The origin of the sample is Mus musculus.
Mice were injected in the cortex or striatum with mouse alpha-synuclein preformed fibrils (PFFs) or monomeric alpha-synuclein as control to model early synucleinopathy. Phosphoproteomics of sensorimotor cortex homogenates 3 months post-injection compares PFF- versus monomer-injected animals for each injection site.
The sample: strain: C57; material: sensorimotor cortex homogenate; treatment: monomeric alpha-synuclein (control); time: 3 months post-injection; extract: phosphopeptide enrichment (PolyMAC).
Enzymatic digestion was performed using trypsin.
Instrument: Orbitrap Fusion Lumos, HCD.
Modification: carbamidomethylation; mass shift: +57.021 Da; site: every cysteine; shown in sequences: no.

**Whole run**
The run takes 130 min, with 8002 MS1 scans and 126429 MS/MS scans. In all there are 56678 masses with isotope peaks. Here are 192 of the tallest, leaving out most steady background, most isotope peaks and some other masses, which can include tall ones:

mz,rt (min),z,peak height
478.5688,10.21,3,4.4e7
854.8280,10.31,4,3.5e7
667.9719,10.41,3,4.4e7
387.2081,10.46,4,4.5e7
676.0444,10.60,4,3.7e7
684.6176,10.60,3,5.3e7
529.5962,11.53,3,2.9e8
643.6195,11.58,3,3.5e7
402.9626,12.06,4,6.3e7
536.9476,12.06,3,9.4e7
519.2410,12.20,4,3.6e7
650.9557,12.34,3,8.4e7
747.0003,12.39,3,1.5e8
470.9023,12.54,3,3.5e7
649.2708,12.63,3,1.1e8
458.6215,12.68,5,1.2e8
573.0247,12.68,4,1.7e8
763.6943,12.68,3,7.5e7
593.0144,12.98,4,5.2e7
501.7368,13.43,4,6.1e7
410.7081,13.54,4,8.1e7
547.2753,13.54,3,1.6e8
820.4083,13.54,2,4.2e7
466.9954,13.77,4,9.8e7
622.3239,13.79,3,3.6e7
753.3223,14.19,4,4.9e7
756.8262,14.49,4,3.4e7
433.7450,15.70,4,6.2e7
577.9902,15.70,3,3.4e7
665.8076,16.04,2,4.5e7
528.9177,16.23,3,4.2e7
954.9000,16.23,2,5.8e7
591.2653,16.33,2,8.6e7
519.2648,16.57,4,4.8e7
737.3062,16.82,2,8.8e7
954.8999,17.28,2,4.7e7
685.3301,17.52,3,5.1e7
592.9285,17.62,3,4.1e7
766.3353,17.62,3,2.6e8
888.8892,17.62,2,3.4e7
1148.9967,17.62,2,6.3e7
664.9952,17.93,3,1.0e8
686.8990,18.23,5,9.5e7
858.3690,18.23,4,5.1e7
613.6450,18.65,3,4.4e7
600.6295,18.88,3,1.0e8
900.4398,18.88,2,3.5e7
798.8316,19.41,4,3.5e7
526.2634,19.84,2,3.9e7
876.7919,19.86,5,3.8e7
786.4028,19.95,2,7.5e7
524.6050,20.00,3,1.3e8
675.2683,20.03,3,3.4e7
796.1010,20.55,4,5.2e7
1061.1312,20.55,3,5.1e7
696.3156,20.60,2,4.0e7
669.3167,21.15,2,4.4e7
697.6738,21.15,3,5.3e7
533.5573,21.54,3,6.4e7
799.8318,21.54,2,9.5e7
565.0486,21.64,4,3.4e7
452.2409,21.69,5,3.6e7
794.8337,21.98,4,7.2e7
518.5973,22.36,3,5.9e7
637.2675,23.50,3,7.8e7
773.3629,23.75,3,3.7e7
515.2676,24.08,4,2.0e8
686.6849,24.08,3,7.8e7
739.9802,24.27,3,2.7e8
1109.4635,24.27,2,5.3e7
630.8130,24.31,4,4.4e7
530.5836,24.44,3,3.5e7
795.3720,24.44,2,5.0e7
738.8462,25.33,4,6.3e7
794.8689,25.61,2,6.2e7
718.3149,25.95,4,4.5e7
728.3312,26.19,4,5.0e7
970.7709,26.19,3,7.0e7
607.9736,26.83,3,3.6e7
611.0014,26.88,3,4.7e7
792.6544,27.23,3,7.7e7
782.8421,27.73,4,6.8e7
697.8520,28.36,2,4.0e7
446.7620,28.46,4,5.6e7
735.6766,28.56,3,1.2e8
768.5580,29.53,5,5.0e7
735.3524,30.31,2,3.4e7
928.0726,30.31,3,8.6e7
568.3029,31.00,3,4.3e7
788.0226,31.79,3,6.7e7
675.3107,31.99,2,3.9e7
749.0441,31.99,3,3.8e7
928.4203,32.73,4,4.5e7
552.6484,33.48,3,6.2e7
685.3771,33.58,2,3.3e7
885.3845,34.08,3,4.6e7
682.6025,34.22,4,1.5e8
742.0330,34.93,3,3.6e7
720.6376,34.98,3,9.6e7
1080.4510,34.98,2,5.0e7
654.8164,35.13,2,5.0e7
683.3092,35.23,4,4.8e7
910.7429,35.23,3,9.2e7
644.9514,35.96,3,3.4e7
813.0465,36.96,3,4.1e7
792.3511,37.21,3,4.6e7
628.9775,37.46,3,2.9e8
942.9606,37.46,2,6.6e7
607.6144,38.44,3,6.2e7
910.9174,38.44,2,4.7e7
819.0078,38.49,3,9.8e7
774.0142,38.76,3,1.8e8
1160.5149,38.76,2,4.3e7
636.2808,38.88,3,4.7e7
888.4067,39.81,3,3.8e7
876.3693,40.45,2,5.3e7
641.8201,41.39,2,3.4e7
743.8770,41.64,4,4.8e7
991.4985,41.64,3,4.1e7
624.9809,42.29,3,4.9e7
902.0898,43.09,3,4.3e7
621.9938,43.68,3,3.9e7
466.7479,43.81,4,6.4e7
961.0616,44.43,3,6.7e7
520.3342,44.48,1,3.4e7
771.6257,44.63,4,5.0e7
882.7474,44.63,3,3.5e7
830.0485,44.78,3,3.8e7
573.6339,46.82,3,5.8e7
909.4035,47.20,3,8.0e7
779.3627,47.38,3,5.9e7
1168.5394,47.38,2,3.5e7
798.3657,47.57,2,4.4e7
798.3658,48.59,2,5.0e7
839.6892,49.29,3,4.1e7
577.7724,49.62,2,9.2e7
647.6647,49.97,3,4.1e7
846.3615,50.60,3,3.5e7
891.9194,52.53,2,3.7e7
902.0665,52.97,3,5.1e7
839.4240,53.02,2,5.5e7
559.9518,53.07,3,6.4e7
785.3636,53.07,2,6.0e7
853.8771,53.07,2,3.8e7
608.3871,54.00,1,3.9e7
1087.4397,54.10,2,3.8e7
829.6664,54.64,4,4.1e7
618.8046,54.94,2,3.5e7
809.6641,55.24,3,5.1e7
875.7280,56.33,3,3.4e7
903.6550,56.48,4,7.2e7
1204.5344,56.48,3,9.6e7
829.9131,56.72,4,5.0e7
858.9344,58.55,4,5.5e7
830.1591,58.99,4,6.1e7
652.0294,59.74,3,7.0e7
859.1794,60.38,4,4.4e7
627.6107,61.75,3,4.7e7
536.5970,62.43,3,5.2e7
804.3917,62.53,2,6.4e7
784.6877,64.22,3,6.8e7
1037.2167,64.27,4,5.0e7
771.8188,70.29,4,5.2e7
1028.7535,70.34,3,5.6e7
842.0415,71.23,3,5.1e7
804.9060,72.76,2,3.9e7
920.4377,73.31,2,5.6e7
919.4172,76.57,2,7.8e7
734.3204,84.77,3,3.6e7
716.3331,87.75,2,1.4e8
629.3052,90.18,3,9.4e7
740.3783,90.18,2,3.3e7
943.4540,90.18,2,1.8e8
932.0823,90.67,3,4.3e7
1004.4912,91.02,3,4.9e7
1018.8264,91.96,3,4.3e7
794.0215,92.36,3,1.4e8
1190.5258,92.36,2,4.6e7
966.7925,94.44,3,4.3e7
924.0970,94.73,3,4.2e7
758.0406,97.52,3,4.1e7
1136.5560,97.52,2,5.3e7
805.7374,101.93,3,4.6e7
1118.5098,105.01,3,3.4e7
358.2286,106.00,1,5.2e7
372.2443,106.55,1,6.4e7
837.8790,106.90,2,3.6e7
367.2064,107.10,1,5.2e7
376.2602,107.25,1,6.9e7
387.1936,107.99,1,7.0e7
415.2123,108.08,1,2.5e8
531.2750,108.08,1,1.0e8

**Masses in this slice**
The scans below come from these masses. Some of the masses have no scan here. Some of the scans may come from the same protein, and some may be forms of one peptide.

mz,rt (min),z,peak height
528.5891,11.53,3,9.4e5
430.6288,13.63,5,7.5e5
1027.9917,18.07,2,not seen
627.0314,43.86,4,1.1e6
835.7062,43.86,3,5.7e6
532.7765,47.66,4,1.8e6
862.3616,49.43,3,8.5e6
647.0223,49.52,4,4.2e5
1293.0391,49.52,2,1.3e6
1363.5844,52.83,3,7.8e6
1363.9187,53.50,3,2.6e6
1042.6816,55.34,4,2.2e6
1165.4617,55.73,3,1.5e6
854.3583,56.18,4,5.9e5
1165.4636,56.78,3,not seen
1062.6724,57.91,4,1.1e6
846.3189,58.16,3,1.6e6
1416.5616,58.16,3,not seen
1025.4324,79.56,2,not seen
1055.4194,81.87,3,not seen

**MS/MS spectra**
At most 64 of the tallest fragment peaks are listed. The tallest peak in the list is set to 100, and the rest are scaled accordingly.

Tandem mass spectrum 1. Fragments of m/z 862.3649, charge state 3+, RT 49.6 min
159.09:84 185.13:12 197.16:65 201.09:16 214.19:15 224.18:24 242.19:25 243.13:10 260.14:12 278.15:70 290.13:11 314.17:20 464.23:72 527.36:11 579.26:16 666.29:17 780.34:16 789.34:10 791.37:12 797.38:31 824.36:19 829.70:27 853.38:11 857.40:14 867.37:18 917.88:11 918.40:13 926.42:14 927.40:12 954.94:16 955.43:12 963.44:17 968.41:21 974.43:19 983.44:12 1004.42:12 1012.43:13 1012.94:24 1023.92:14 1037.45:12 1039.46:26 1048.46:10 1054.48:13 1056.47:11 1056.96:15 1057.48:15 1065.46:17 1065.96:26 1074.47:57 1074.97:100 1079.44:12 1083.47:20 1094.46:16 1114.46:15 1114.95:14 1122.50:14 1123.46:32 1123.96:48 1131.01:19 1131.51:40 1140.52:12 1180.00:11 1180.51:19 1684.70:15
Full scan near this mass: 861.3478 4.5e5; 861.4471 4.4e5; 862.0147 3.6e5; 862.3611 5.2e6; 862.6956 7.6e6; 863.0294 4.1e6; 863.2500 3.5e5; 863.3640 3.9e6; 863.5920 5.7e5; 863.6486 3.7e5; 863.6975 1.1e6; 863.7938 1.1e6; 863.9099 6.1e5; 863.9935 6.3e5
Explained peaks: 278.15 is y2 +MK, 464.23 is y3 +W, 579.26 is y4 +D, 290.13 is y4^2, 666.29 is y5 +S, 780.34 is y6 +N, 867.37 is y7 +S, 968.41 is y8 +T, 242.19 is b2 +KI, 260.14 is y2-H2O, 1094.46 is y10-H3PO4, 1123.46 is y19-H3PO4^2, 1180.00 is y20-H3PO4^2, 224.18 is b2-H2O, 1012.43 is b18-H3PO4^2, 214.19 is a2, 829.70 is parent-H3PO4^3, 314.17 is internal IAE, 159.09 is imm W, 1012.94 is b18-H3PO4^2 isotope, 1123.96 is y19-H3PO4^2 isotope, 1180.51 is y20-H3PO4^2 isotope
Assignment: KIAELEEERS[Phospho]QGS[Phospho]TSNSDWMK
Confidence in the match: 95%
Protein: Microtubule-associated protein 1B (Map1b, P14873)

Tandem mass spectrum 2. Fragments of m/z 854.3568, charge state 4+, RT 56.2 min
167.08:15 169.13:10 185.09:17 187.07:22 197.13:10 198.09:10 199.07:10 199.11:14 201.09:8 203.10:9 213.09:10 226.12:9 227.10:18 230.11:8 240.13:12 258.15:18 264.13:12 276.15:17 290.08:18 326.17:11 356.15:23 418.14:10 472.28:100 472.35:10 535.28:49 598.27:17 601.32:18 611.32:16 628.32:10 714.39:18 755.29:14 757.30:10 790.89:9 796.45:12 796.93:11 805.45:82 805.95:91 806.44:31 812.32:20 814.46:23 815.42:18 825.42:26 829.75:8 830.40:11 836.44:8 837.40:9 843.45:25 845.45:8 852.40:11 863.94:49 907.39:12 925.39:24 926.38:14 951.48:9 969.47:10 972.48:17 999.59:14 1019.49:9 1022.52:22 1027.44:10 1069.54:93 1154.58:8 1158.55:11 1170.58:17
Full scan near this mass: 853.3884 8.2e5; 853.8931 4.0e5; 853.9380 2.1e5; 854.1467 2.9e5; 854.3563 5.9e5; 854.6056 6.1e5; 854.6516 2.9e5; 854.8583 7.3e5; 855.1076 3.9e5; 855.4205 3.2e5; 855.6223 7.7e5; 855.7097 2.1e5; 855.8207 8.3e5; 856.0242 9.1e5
Explained peaks: 276.15 is y2 +EK, 472.28 is y4 +PV, 601.32 is y5 +E, 714.39 is y6 +L, 843.45 is y7 +E, 972.48 is y8 +E, 1069.54 is y9 +P, 535.28 is y9^2, 1170.58 is y10 +T, 258.15 is y2-H2O, 198.09 is b3-H2O, 755.29 is b8-H3PO4, 812.32 is b9-H3PO4, 925.39 is b10-H3PO4, 326.17 is internal EPV, 356.15 is internal PEE, 418.14 is internal CEQ, 598.27 is internal PEELE
Assignment: GSAES[Phospho]PDEGITTTEGEGECEQTPEELEPVEK
Confidence in the match: 80%
Other possibilities: GS[Phospho]AESPDEGITTTEGEGECEQTPEELEPVEK 10%; something unlisted 10%
Protein: Microtubule-associated protein 1B (Map1b, P14873)

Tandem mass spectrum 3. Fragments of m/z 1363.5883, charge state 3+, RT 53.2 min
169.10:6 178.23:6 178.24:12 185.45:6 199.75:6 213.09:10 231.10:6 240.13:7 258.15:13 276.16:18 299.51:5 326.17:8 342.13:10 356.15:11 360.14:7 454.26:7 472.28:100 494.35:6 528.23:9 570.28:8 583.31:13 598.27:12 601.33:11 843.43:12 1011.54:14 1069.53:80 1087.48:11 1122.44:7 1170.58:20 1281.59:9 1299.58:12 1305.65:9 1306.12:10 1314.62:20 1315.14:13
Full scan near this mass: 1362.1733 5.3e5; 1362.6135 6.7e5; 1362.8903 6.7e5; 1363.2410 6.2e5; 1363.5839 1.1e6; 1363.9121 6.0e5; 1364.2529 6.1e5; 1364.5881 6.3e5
Explained peaks: 276.16 is y2 +EK, 472.28 is y4 +PV, 601.33 is y5 +E, 843.43 is y7 +EL, 1069.53 is y9 +PE, 1170.58 is y10 +T, 1281.59 is y23^2, 231.10 is b2 +ET, 360.14 is b3 +E, 258.15 is y2-H2O, 454.26 is y4-H2O, 583.31 is y5-H2O, 213.09 is b2-H2O, 342.13 is b3-H2O, 528.23 is b5-H2O, 1087.48 is b11-H3PO4, 1299.58 is b13-H3PO4, 356.15 is internal PEE, 598.27 is internal PEELE
Assignment: ETEVSKGSAES[Phospho]PDEGITTTEGEGECEQTPEELEPVEK with an M+1 precursor
Confidence in the match: 50%
Other possibilities: ETEVS[Phospho]KGSAESPDEGITTTEGEGECEQTPEELEPVEK with an M+1 precursor 15%; ETEVSKGS[Phospho]AESPDEGITTTEGEGECEQTPEELEPVEK with an M+1 precursor 15%; something unlisted 20%
Protein: Microtubule-associated protein 1B (Map1b, P14873), if the peptide is right

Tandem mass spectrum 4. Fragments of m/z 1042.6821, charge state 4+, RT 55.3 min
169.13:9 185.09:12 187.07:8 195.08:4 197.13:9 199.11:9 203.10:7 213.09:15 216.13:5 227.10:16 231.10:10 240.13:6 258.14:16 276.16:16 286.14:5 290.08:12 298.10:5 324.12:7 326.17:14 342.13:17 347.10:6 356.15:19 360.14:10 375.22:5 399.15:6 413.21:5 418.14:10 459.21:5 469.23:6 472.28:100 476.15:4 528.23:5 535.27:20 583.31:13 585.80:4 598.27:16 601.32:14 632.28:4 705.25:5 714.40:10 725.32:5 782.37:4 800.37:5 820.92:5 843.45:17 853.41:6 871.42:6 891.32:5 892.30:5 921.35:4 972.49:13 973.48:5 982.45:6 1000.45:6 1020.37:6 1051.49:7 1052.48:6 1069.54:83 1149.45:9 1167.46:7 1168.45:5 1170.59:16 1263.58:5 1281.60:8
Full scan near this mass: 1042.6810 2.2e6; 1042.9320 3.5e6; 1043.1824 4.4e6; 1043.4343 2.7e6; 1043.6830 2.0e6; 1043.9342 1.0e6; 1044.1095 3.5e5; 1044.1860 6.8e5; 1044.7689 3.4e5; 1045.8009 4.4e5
Explained peaks: 276.16 is y2 +EK, 375.22 is y3 +V, 472.28 is y4 +P, 601.32 is y5 +E, 714.40 is y6 +L, 843.45 is y7 +E, 972.49 is y8 +E, 1069.54 is y9 +P, 535.27 is y9^2, 1170.59 is y10 +T, 585.80 is y10^2, 231.10 is b2 +ET, 360.14 is b3 +E, 459.21 is b4 +V, 258.14 is y2-H2O, 583.31 is y5-H2O, 213.09 is b2-H2O, 342.13 is b3-H2O, 528.23 is b5-H2O, 800.37 is b8-H3PO4, 871.42 is b9-H3PO4, 1000.45 is b10-H3PO4, 1167.46 is b11-H3PO4, 203.10 is a2, 169.13 is internal PV-CO, 187.07 is internal EG, 197.13 is internal PV, 199.11 is internal TP, 216.13 is internal SK, 227.10 is internal PE, 290.08 is internal EC, 326.17 is internal EPV, 347.10 is internal GEC, 356.15 is internal PEE, 399.15 is internal PDEG, 418.14 is internal CEQ, 469.23 is internal PEEL, 476.15 is internal EGEC, 598.27 is internal PEELE
Assignment: ETEVSKGS[Phospho]AES[Phospho]PDEGITTTEGEGECEQTPEELEPVEK
Confidence in the match: 45%
Other possibilities: ETEVS[Phospho]KGSAES[Phospho]PDEGITTTEGEGECEQTPEELEPVEK 30%; something unlisted 25%
Protein: Microtubule-associated protein 1B (Map1b, P14873), if the peptide is right

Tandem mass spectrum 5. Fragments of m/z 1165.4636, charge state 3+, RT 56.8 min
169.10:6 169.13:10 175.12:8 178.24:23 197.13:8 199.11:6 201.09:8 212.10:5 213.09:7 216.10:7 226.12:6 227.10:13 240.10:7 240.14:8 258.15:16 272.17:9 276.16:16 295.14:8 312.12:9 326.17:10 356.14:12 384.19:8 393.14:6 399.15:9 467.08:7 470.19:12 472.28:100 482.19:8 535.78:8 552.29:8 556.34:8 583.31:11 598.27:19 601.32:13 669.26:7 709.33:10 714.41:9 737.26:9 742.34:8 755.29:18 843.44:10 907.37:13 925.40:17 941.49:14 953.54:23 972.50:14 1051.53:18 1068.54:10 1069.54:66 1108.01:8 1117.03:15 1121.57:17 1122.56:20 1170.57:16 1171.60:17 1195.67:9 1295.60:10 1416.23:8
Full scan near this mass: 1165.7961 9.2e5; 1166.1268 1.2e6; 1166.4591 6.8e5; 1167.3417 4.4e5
Explained peaks: 276.16 is y2 +EK, 472.28 is y4 +PV, 601.32 is y5 +E, 714.41 is y6 +L, 843.44 is y7 +E, 972.50 is y8 +E, 1069.54 is y9 +P, 216.10 is b3 +GSA, 258.15 is y2-H2O, 583.31 is y5-H2O, 1051.53 is y9-H2O, 755.29 is b8-H3PO4, 925.40 is b10-H3PO4, 326.17 is internal EPV, 399.15 is internal PDEG
Assignment: GSAES[Phospho]PDEGITTTEGEGECEQT[Phospho]PEELEPVEK
Confidence in the match: 45%
Other possibilities: GSAES[Phospho]PDEGITTT[Phospho]EGEGECEQTPEELEPVEK 10%; GSAES[Phospho]PDEGITT[Phospho]TEGEGECEQTPEELEPVEK 10%; GSAES[Phospho]PDEGIT[Phospho]TTEGEGECEQTPEELEPVEK 10%; something unlisted 25%
Protein: Microtubule-associated protein 1B (Map1b, P14873), if the peptide is right

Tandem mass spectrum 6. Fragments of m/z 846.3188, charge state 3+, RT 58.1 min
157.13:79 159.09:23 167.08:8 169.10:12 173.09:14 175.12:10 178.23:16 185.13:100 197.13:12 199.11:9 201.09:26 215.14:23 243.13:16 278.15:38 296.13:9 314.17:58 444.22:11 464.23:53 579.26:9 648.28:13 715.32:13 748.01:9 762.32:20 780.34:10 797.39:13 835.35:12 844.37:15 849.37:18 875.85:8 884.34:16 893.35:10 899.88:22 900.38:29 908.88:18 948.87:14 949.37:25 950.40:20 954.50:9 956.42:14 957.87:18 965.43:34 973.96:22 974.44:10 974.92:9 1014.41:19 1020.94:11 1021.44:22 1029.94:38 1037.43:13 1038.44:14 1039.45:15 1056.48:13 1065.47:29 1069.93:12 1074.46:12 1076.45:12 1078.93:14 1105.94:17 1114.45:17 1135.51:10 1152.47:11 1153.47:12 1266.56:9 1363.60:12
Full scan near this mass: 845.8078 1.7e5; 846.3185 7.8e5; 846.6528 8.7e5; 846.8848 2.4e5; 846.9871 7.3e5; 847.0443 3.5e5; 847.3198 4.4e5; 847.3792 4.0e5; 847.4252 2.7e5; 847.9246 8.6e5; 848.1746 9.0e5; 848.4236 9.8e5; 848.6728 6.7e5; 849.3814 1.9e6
Relative to scan 1, this peptide measures about 48.14 Da lighter. The peaks in common include that scan's y2, y3 and y4.
Explained peaks: 278.15 is y2 +MK, 464.23 is y3 +W, 579.26 is y4 +D, 185.13 is b2 +IA, 314.17 is b3 +E, 648.28 is y5-H3PO4, 762.32 is y6-H3PO4, 950.40 is y8-H3PO4, 157.13 is a2, 159.09 is imm W
Assignment: IAELEEERS[Phospho]QGS[Phospho]TSNS[Phospho]DWMK
Confidence in the match: 55%
Other possibilities: IAELEEERS[Phospho]QGS[Phospho]TS[Phospho]NSDWMK 20%; something unlisted 25%
Protein: Microtubule-associated protein 1B (Map1b, P14873), if the peptide is right

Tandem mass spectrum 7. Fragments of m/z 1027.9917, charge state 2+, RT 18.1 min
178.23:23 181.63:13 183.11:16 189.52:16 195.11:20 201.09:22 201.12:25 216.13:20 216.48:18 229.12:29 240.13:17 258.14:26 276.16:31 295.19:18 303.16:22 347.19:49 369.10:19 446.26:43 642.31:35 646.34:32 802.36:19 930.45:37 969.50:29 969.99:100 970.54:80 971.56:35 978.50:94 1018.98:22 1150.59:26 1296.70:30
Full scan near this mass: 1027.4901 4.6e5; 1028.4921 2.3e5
Explained peaks: 276.16 is y2 +EK, 347.19 is y3 +A, 446.26 is y4 +V, 646.34 is y6 +AE, 229.12 is b2 +EV, 258.14 is y2-H2O, 642.31 is b6-H2O, 201.12 is a2, 978.50 is parent-H3PO4^2, 1018.98 is parent-NH3^2, 201.09 is internal AE, 216.13 is internal SK, 303.16 is internal SSK
Assignment: EVSSKEEQS[Phospho]PVKAEVAEK with an M+1 precursor
Confidence in the match: 70%
Other possibilities: EVSS[Phospho]KEEQSPVKAEVAEK with an M+1 precursor 10%; EVS[Phospho]SKEEQSPVKAEVAEK with an M+1 precursor 10%
Protein: Microtubule-associated protein 1B (Map1b, P14873)

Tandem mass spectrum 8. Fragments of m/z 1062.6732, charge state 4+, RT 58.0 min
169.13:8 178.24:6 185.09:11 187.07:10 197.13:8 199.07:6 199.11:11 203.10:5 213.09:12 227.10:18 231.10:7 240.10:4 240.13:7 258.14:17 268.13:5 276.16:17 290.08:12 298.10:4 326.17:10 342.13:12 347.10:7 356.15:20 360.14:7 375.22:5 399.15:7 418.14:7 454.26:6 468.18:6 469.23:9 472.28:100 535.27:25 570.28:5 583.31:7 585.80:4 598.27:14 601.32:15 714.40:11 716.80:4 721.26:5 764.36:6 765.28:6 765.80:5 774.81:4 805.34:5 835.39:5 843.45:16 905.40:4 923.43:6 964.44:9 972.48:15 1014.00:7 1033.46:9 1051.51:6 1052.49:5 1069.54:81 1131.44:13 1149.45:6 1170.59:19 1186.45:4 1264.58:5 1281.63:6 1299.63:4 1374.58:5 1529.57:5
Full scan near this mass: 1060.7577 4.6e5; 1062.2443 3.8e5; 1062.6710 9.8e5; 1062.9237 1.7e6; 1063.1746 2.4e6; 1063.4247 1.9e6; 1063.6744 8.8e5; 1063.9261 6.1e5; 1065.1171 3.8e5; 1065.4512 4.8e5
Explained peaks: 276.16 is y2 +EK, 375.22 is y3 +V, 472.28 is y4 +P, 601.32 is y5 +E, 714.40 is y6 +L, 843.45 is y7 +E, 972.48 is y8 +E, 1069.54 is y9 +P, 535.27 is y9^2, 1170.59 is y10 +T, 585.80 is y10^2, 231.10 is b2 +ET, 360.14 is b3 +E, 258.14 is y2-H2O, 454.26 is y4-H2O, 583.31 is y5-H2O, 1281.63 is y11-NH3, 213.09 is b2-H2O, 342.13 is b3-H2O, 203.10 is a2, 169.13 is internal PV-CO, 187.07 is internal EG, 197.13 is internal PV, 199.11 is internal TP, 227.10 is internal PE, 290.08 is internal EC, 326.17 is internal EPV, 347.10 is internal GEC, 356.15 is internal PEE, 399.15 is internal PDEG, 418.14 is internal CEQ, 469.23 is internal PEEL, 598.27 is internal PEELE
Assignment: ETEVS[Phospho]KGS[Phospho]AES[Phospho]PDEGITTTEGEGECEQTPEELEPVEK
Confidence in the match: 15%
Other possibilities: ETEVSKGS[Phospho]AES[Phospho]PDEGIT[Phospho]TTEGEGECEQTPEELEPVEK 10%; ETEVSKGS[Phospho]AES[Phospho]PDEGITT[Phospho]TEGEGECEQTPEELEPVEK 10%; ETEVSKGS[Phospho]AES[Phospho]PDEGITTT[Phospho]EGEGECEQTPEELEPVEK 10%; something unlisted 55%
Protein: Microtubule-associated protein 1B (Map1b, P14873), if the peptide is right

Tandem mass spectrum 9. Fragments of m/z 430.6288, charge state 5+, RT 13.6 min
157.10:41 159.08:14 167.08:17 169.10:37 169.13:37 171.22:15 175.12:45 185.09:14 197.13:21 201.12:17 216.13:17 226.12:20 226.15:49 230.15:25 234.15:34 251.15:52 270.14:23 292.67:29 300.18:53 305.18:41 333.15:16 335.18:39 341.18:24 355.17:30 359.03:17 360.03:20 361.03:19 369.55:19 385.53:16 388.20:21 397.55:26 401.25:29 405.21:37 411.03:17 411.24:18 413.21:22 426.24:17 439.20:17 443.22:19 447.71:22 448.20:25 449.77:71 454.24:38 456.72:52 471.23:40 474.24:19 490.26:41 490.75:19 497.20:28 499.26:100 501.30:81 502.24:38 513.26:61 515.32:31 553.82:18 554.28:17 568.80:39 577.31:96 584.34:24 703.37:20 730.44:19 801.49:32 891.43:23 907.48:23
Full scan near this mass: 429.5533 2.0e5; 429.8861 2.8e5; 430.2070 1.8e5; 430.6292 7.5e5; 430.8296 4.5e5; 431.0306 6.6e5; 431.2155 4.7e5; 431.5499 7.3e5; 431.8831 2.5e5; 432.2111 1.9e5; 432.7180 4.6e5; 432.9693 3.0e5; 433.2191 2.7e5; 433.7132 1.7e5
Explained peaks: 234.15 is y2 +SK, 305.18 is y3 +A, 501.30 is y5 +PV, 251.15 is y5^2, 730.44 is y7 +TK, 801.49 is y8 +A, 401.25 is y8^2, 449.77 is y9^2 +P, 300.18 is y9^3, 471.23 is b4, 216.13 is y2-H2O, 456.72 is b8-H3PO4^2, 497.20 is b8-NH3^2, 513.26 is b9-H3PO4^2, 577.31 is b10-H3PO4^2, 411.03 is parent-H3PO4^5, 270.14 is internal PAT
Assignment: QRADS[Phospho]RESLKPATKPVASK
Confidence in the match: 55%
Other possibilities: QRADSRES[Phospho]LKPATKPVASK 40%
Protein: Microtubule-associated protein 1B (Map1b, P14873)

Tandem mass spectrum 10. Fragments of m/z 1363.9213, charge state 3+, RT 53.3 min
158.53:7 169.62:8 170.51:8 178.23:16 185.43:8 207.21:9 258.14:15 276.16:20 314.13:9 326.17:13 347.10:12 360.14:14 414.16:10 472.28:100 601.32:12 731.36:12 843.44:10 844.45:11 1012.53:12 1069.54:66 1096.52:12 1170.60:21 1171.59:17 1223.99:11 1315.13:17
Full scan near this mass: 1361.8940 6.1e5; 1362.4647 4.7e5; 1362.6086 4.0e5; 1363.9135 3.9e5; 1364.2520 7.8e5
Explained peaks: 276.16 is y2 +EK, 472.28 is y4 +PV, 601.32 is y5 +E, 843.44 is y7 +EL, 1069.54 is y9 +PE, 1170.60 is y10 +T, 360.14 is b3 +ETE, 731.36 is b7, 258.14 is y2-H2O, 326.17 is internal EPV, 347.10 is internal GEC, 844.45 is y7 isotope
Assignment: ETEVSKGSAES[Phospho]PDEGITTTEGEGECEQTPEELEPVEK with an M+2 precursor
Confidence in the match: 35%
Other possibilities: ETEVSKGS[Phospho]AESPDEGITTTEGEGECEQTPEELEPVEK with an M+2 precursor 5%; something unlisted 60%
Protein: Microtubule-associated protein 1B (Map1b, P14873), if the peptide is right

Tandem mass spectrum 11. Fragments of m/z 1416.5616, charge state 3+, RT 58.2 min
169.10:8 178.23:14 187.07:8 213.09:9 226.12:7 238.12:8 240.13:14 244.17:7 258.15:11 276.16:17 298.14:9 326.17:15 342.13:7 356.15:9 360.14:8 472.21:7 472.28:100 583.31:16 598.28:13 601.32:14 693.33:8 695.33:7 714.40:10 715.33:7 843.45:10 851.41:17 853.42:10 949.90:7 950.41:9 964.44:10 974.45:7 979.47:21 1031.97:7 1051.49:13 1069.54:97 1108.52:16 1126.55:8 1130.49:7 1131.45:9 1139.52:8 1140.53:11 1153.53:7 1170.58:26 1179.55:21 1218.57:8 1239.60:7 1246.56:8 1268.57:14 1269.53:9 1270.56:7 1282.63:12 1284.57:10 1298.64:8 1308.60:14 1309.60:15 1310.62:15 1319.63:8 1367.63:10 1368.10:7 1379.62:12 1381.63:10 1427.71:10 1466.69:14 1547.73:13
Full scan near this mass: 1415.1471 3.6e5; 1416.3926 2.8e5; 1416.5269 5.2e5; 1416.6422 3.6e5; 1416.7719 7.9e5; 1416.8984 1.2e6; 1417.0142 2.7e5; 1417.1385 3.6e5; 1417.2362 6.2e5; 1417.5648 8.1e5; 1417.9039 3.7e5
Explained peaks: 276.16 is y2 +EK, 472.28 is y4 +PV, 601.32 is y5 +E, 714.40 is y6 +L, 843.45 is y7 +E, 1069.54 is y9 +PE, 1170.58 is y10 +T, 1298.64 is y11 +Q, 1427.71 is y12 +E, 360.14 is b3 +ETE, 258.15 is y2-H2O, 583.31 is y5-H2O, 213.09 is b2-H2O, 342.13 is b3-H2O, 326.17 is internal EPV, 356.15 is internal PEE
Assignment: ETEVS[Phospho]KGS[Phospho]AES[Phospho]PDEGITTTEGEGECEQTPEELEPVEK
Confidence in the match: 15%
Other possibilities: ETEVS[Phospho]KGSAES[Phospho]PDEGIT[Phospho]TTEGEGECEQTPEELEPVEK 10%; ETEVS[Phospho]KGSAES[Phospho]PDEGITTT[Phospho]EGEGECEQTPEELEPVEK 10%; ETEVS[Phospho]KGSAES[Phospho]PDEGITT[Phospho]TEGEGECEQTPEELEPVEK 10%; something unlisted 55%
Protein: Microtubule-associated protein 1B (Map1b, P14873), if the peptide is right

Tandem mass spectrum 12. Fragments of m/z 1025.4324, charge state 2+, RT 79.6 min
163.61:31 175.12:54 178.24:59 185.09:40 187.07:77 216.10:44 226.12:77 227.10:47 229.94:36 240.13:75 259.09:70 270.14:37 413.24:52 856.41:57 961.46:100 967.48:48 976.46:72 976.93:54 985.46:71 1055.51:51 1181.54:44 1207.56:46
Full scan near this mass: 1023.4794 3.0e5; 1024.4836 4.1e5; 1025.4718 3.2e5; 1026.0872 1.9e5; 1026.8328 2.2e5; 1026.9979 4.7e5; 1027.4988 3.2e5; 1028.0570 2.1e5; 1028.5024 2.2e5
Explained peaks: -
Assignment: unidentified

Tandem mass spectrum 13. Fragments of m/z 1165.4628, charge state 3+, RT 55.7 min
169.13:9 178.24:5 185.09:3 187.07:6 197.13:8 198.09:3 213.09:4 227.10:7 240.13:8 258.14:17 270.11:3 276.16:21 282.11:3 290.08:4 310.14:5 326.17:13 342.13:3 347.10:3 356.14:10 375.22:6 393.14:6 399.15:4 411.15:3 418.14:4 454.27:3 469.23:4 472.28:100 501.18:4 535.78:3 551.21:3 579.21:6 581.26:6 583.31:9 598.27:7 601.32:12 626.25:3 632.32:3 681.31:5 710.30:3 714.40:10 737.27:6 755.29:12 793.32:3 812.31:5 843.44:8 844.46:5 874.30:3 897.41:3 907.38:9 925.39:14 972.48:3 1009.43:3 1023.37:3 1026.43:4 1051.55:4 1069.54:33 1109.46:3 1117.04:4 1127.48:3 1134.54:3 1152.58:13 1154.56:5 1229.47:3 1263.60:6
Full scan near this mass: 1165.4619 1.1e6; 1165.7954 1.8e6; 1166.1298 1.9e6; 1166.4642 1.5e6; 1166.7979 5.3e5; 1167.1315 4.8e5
Explained peaks: 276.16 is y2 +EK, 375.22 is y3 +V, 472.28 is y4 +P, 601.32 is y5 +E, 714.40 is y6 +L, 843.44 is y7 +E, 1069.54 is y9 +PE, 1023.37 is b10, 258.14 is y2-H2O, 454.27 is y4-H2O, 583.31 is y5-H2O, 1152.58 is y10-H3PO4, 198.09 is b3-H2O, 626.25 is b7-H3PO4, 755.29 is b8-H3PO4, 812.31 is b9-H3PO4, 925.39 is b10-H3PO4, 1026.43 is b11-H3PO4, 1127.48 is b12-H3PO4, 169.13 is internal PV-CO, 185.09 is internal PD-CO, 187.07 is internal EG, 197.13 is internal PV, 213.09 is internal PD, 227.10 is internal PE, 290.08 is internal EC, 326.17 is internal EPV, 342.13 is internal PDE, 347.10 is internal GEC, 356.14 is internal PEE, 399.15 is internal PDEG, 418.14 is internal CEQ, 469.23 is internal PEEL, 598.27 is internal PEELE
Assignment: GSAES[Phospho]PDEGITTTEGEGECEQT[Phospho]PEELEPVEK
Confidence in the match: 85%
Other possibilities: GS[Phospho]AESPDEGITTTEGEGECEQT[Phospho]PEELEPVEK 10%
Protein: Microtubule-associated protein 1B (Map1b, P14873)

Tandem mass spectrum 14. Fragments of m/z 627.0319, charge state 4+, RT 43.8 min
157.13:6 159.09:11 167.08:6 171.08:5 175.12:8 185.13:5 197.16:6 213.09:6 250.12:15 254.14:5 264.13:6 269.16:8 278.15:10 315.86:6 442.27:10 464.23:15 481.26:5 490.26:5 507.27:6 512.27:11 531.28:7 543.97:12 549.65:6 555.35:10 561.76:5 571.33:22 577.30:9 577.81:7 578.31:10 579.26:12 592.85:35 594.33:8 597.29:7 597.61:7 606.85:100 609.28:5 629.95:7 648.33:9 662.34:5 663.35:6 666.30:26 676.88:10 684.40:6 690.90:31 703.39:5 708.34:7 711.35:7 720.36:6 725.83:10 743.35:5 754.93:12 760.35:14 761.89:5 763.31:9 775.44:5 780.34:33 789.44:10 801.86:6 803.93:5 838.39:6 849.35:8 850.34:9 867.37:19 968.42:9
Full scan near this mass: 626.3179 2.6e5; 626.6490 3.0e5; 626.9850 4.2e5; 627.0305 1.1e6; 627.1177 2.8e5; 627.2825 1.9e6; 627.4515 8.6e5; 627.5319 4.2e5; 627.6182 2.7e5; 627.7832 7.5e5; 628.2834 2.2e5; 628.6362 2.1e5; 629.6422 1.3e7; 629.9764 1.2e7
Against scan 1, this peptide measures about 79.97 Da lighter. Shared peaks include scan 1's y2, y3, y4, y5, y6, y7 and y8.
Explained peaks: 278.15 is y2 +MK, 464.23 is y3 +W, 579.26 is y4 +D, 666.30 is y5 +S, 780.34 is y6 +N, 867.37 is y7 +S, 968.42 is y8 +T, 442.27 is b4, 555.35 is b5 +L, 684.40 is b6 +E, 725.83 is b12^2, 763.31 is y6-NH3, 849.35 is y7-H2O, 850.34 is y7-NH3, 648.33 is b11-H3PO4^2, 720.36 is b13-H3PO4^2, 760.35 is b13-H2O^2, 159.09 is imm W
Assignment: KIAELEEERS[Phospho]QGSTSNSDWMK
Confidence in the match: 98%
Protein: Microtubule-associated protein 1B (Map1b, P14873)

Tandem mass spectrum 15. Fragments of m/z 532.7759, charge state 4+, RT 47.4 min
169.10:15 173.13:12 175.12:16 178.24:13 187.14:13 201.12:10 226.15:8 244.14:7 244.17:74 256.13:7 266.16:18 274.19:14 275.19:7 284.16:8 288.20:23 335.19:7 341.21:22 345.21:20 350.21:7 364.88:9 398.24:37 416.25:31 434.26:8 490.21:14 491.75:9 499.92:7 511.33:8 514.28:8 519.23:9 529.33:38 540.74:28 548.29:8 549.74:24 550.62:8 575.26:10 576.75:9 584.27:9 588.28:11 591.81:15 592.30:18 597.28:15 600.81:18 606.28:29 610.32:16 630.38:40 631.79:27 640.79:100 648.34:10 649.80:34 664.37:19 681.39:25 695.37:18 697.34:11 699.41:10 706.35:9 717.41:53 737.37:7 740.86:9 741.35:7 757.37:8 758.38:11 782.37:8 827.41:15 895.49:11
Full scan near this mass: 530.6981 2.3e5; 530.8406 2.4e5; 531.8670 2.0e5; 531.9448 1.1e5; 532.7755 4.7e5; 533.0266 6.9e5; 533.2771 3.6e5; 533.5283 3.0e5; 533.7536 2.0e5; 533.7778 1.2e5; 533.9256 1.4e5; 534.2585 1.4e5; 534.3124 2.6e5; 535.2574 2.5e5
Explained peaks: 244.17 is y2 +PK, 345.21 is y3 +T, 416.25 is y4 +A, 529.33 is y5 +L, 630.38 is y6 +T, 717.41 is y7 +S, 266.16 is b2 +KH, 549.74 is b9^2, 606.28 is b10^2 +L, 649.80 is b11^2 +S, 706.35 is b12^2 +L, 226.15 is y2-H2O, 398.24 is y4-H2O, 511.33 is y5-H2O, 699.41 is y7-H2O, 350.21 is y7-H2O^2, 335.19 is b3-H3PO4, 490.21 is b8-H2O^2, 540.74 is b9-H2O^2, 597.28 is b10-H2O^2, 600.81 is b11-H3PO4^2, 640.79 is b11-H2O^2, 697.34 is b12-H2O^2, 740.86 is b13-H2O^2, 741.35 is b13-NH3^2, 173.13 is internal LS-CO, 201.12 is internal LS
Assignment: KHS[Phospho]PQHTTTLSLSTLATPK
Confidence in the match: 90%
Protein: Ephrin-B2 (Efnb2, P52800)

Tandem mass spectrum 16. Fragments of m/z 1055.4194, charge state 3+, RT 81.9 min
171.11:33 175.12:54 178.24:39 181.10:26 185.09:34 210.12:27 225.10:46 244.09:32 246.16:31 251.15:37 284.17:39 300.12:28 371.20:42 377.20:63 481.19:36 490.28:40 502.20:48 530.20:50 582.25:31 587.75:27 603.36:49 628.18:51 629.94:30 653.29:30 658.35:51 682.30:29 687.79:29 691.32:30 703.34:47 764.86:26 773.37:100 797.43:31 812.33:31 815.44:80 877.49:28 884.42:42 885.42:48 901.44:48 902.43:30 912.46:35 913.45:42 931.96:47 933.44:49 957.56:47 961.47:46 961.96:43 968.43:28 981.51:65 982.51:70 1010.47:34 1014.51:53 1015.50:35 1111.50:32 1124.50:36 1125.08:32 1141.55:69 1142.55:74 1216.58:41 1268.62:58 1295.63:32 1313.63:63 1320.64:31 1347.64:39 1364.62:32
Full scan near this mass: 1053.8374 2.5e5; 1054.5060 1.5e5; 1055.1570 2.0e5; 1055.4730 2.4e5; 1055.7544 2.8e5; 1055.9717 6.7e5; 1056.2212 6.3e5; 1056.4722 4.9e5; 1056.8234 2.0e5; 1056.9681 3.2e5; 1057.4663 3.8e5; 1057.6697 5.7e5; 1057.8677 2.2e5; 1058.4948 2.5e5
Explained peaks: 175.12 is y1 +R, 246.16 is y2 +A, 377.20 is y3 +M, 490.28 is y4 +L, 603.36 is y5 +L, 815.44 is y7 +PD, 481.19 is b4, 691.32 is b6 +PL, 797.43 is y7-H2O, 981.51 is y9-H3PO4, 982.51 is y9-H3PO4 isotope
Assignment: DMPHPLAGS[Phospho]SSEEAVGGDST[Phospho]PS[Phospho]PDLLMAR
Confidence in the match: 20%
Other possibilities: DMPHPLAGS[Phospho]SSEEAVGGDS[Phospho]TPS[Phospho]PDLLMAR 15%; DMPHPLAGSS[Phospho]SEEAVGGDST[Phospho]PS[Phospho]PDLLMAR 10%; DMPHPLAGSSS[Phospho]EEAVGGDST[Phospho]PS[Phospho]PDLLMAR 10%; something unlisted 45%
Protein: Sorting nexin-30 (Snx30, Q8CE50), if the peptide is right

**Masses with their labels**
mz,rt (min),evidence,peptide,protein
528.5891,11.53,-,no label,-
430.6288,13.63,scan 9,QRADS[Phospho]RESLKPATKPVASK (site uncertain),Map1b
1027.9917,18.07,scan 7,EVSSKEEQS[Phospho]PVKAEVAEK with an M+1 precursor (site uncertain),Map1b
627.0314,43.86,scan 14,KIAELEEERS[Phospho]QGSTSNSDWMK,Map1b
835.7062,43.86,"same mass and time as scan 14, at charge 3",KIAELEEERS[Phospho]QGSTSNSDWMK,Map1b
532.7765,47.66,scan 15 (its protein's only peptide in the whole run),KHS[Phospho]PQHTTTLSLSTLATPK,Efnb2 (rests on one peptide)
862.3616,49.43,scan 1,KIAELEEERS[Phospho]QGS[Phospho]TSNSDWMK,Map1b
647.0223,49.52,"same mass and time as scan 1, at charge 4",KIAELEEERS[Phospho]QGS[Phospho]TSNSDWMK,Map1b
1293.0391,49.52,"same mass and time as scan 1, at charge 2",KIAELEEERS[Phospho]QGS[Phospho]TSNSDWMK,Map1b
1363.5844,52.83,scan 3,ETEVSKGSAES[Phospho]PDEGITTTEGEGECEQTPEELEPVEK with an M+1 precursor (uncertain),"Map1b, if the peptide is right"
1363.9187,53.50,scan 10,ETEVSKGSAES[Phospho]PDEGITTTEGEGECEQTPEELEPVEK with an M+2 precursor (only a guess),"Map1b, if the peptide is right"
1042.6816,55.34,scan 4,ETEVSKGS[Phospho]AES[Phospho]PDEGITTTEGEGECEQTPEELEPVEK (only a guess),"Map1b, if the peptide is right"
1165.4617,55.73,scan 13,GSAES[Phospho]PDEGITTTEGEGECEQT[Phospho]PEELEPVEK (site uncertain),Map1b
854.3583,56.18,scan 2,GSAES[Phospho]PDEGITTTEGEGECEQTPEELEPVEK (site uncertain),Map1b
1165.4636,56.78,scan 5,GSAES[Phospho]PDEGITTTEGEGECEQT[Phospho]PEELEPVEK (only a guess),"Map1b, if the peptide is right"
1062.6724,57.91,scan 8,ETEVS[Phospho]KGS[Phospho]AES[Phospho]PDEGITTTEGEGECEQTPEELEPVEK (only a guess),"Map1b, if the peptide is right"
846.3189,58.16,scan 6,IAELEEERS[Phospho]QGS[Phospho]TSNS[Phospho]DWMK (uncertain),"Map1b, if the peptide is right"
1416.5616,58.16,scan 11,ETEVS[Phospho]KGS[Phospho]AES[Phospho]PDEGITTTEGEGECEQTPEELEPVEK (only a guess),"Map1b, if the peptide is right"
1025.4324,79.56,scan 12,no label,-
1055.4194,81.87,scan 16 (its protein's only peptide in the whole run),DMPHPLAGS[Phospho]SSEEAVGGDST[Phospho]PS[Phospho]PDLLMAR (only a guess),"Snx30, if the peptide is right (rests on one peptide)"

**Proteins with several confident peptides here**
- Scans 1, 2, 7, 9, 13 and 14: 4 peptides of Microtubule-associated protein 1B (Map1b, P14873). These scans cover residues 327-347, 537-555, 606-623 and 884-914 of its 2464 residues. Scans 3, 4, 5, 6, 8, 10 and 11 may belong here too.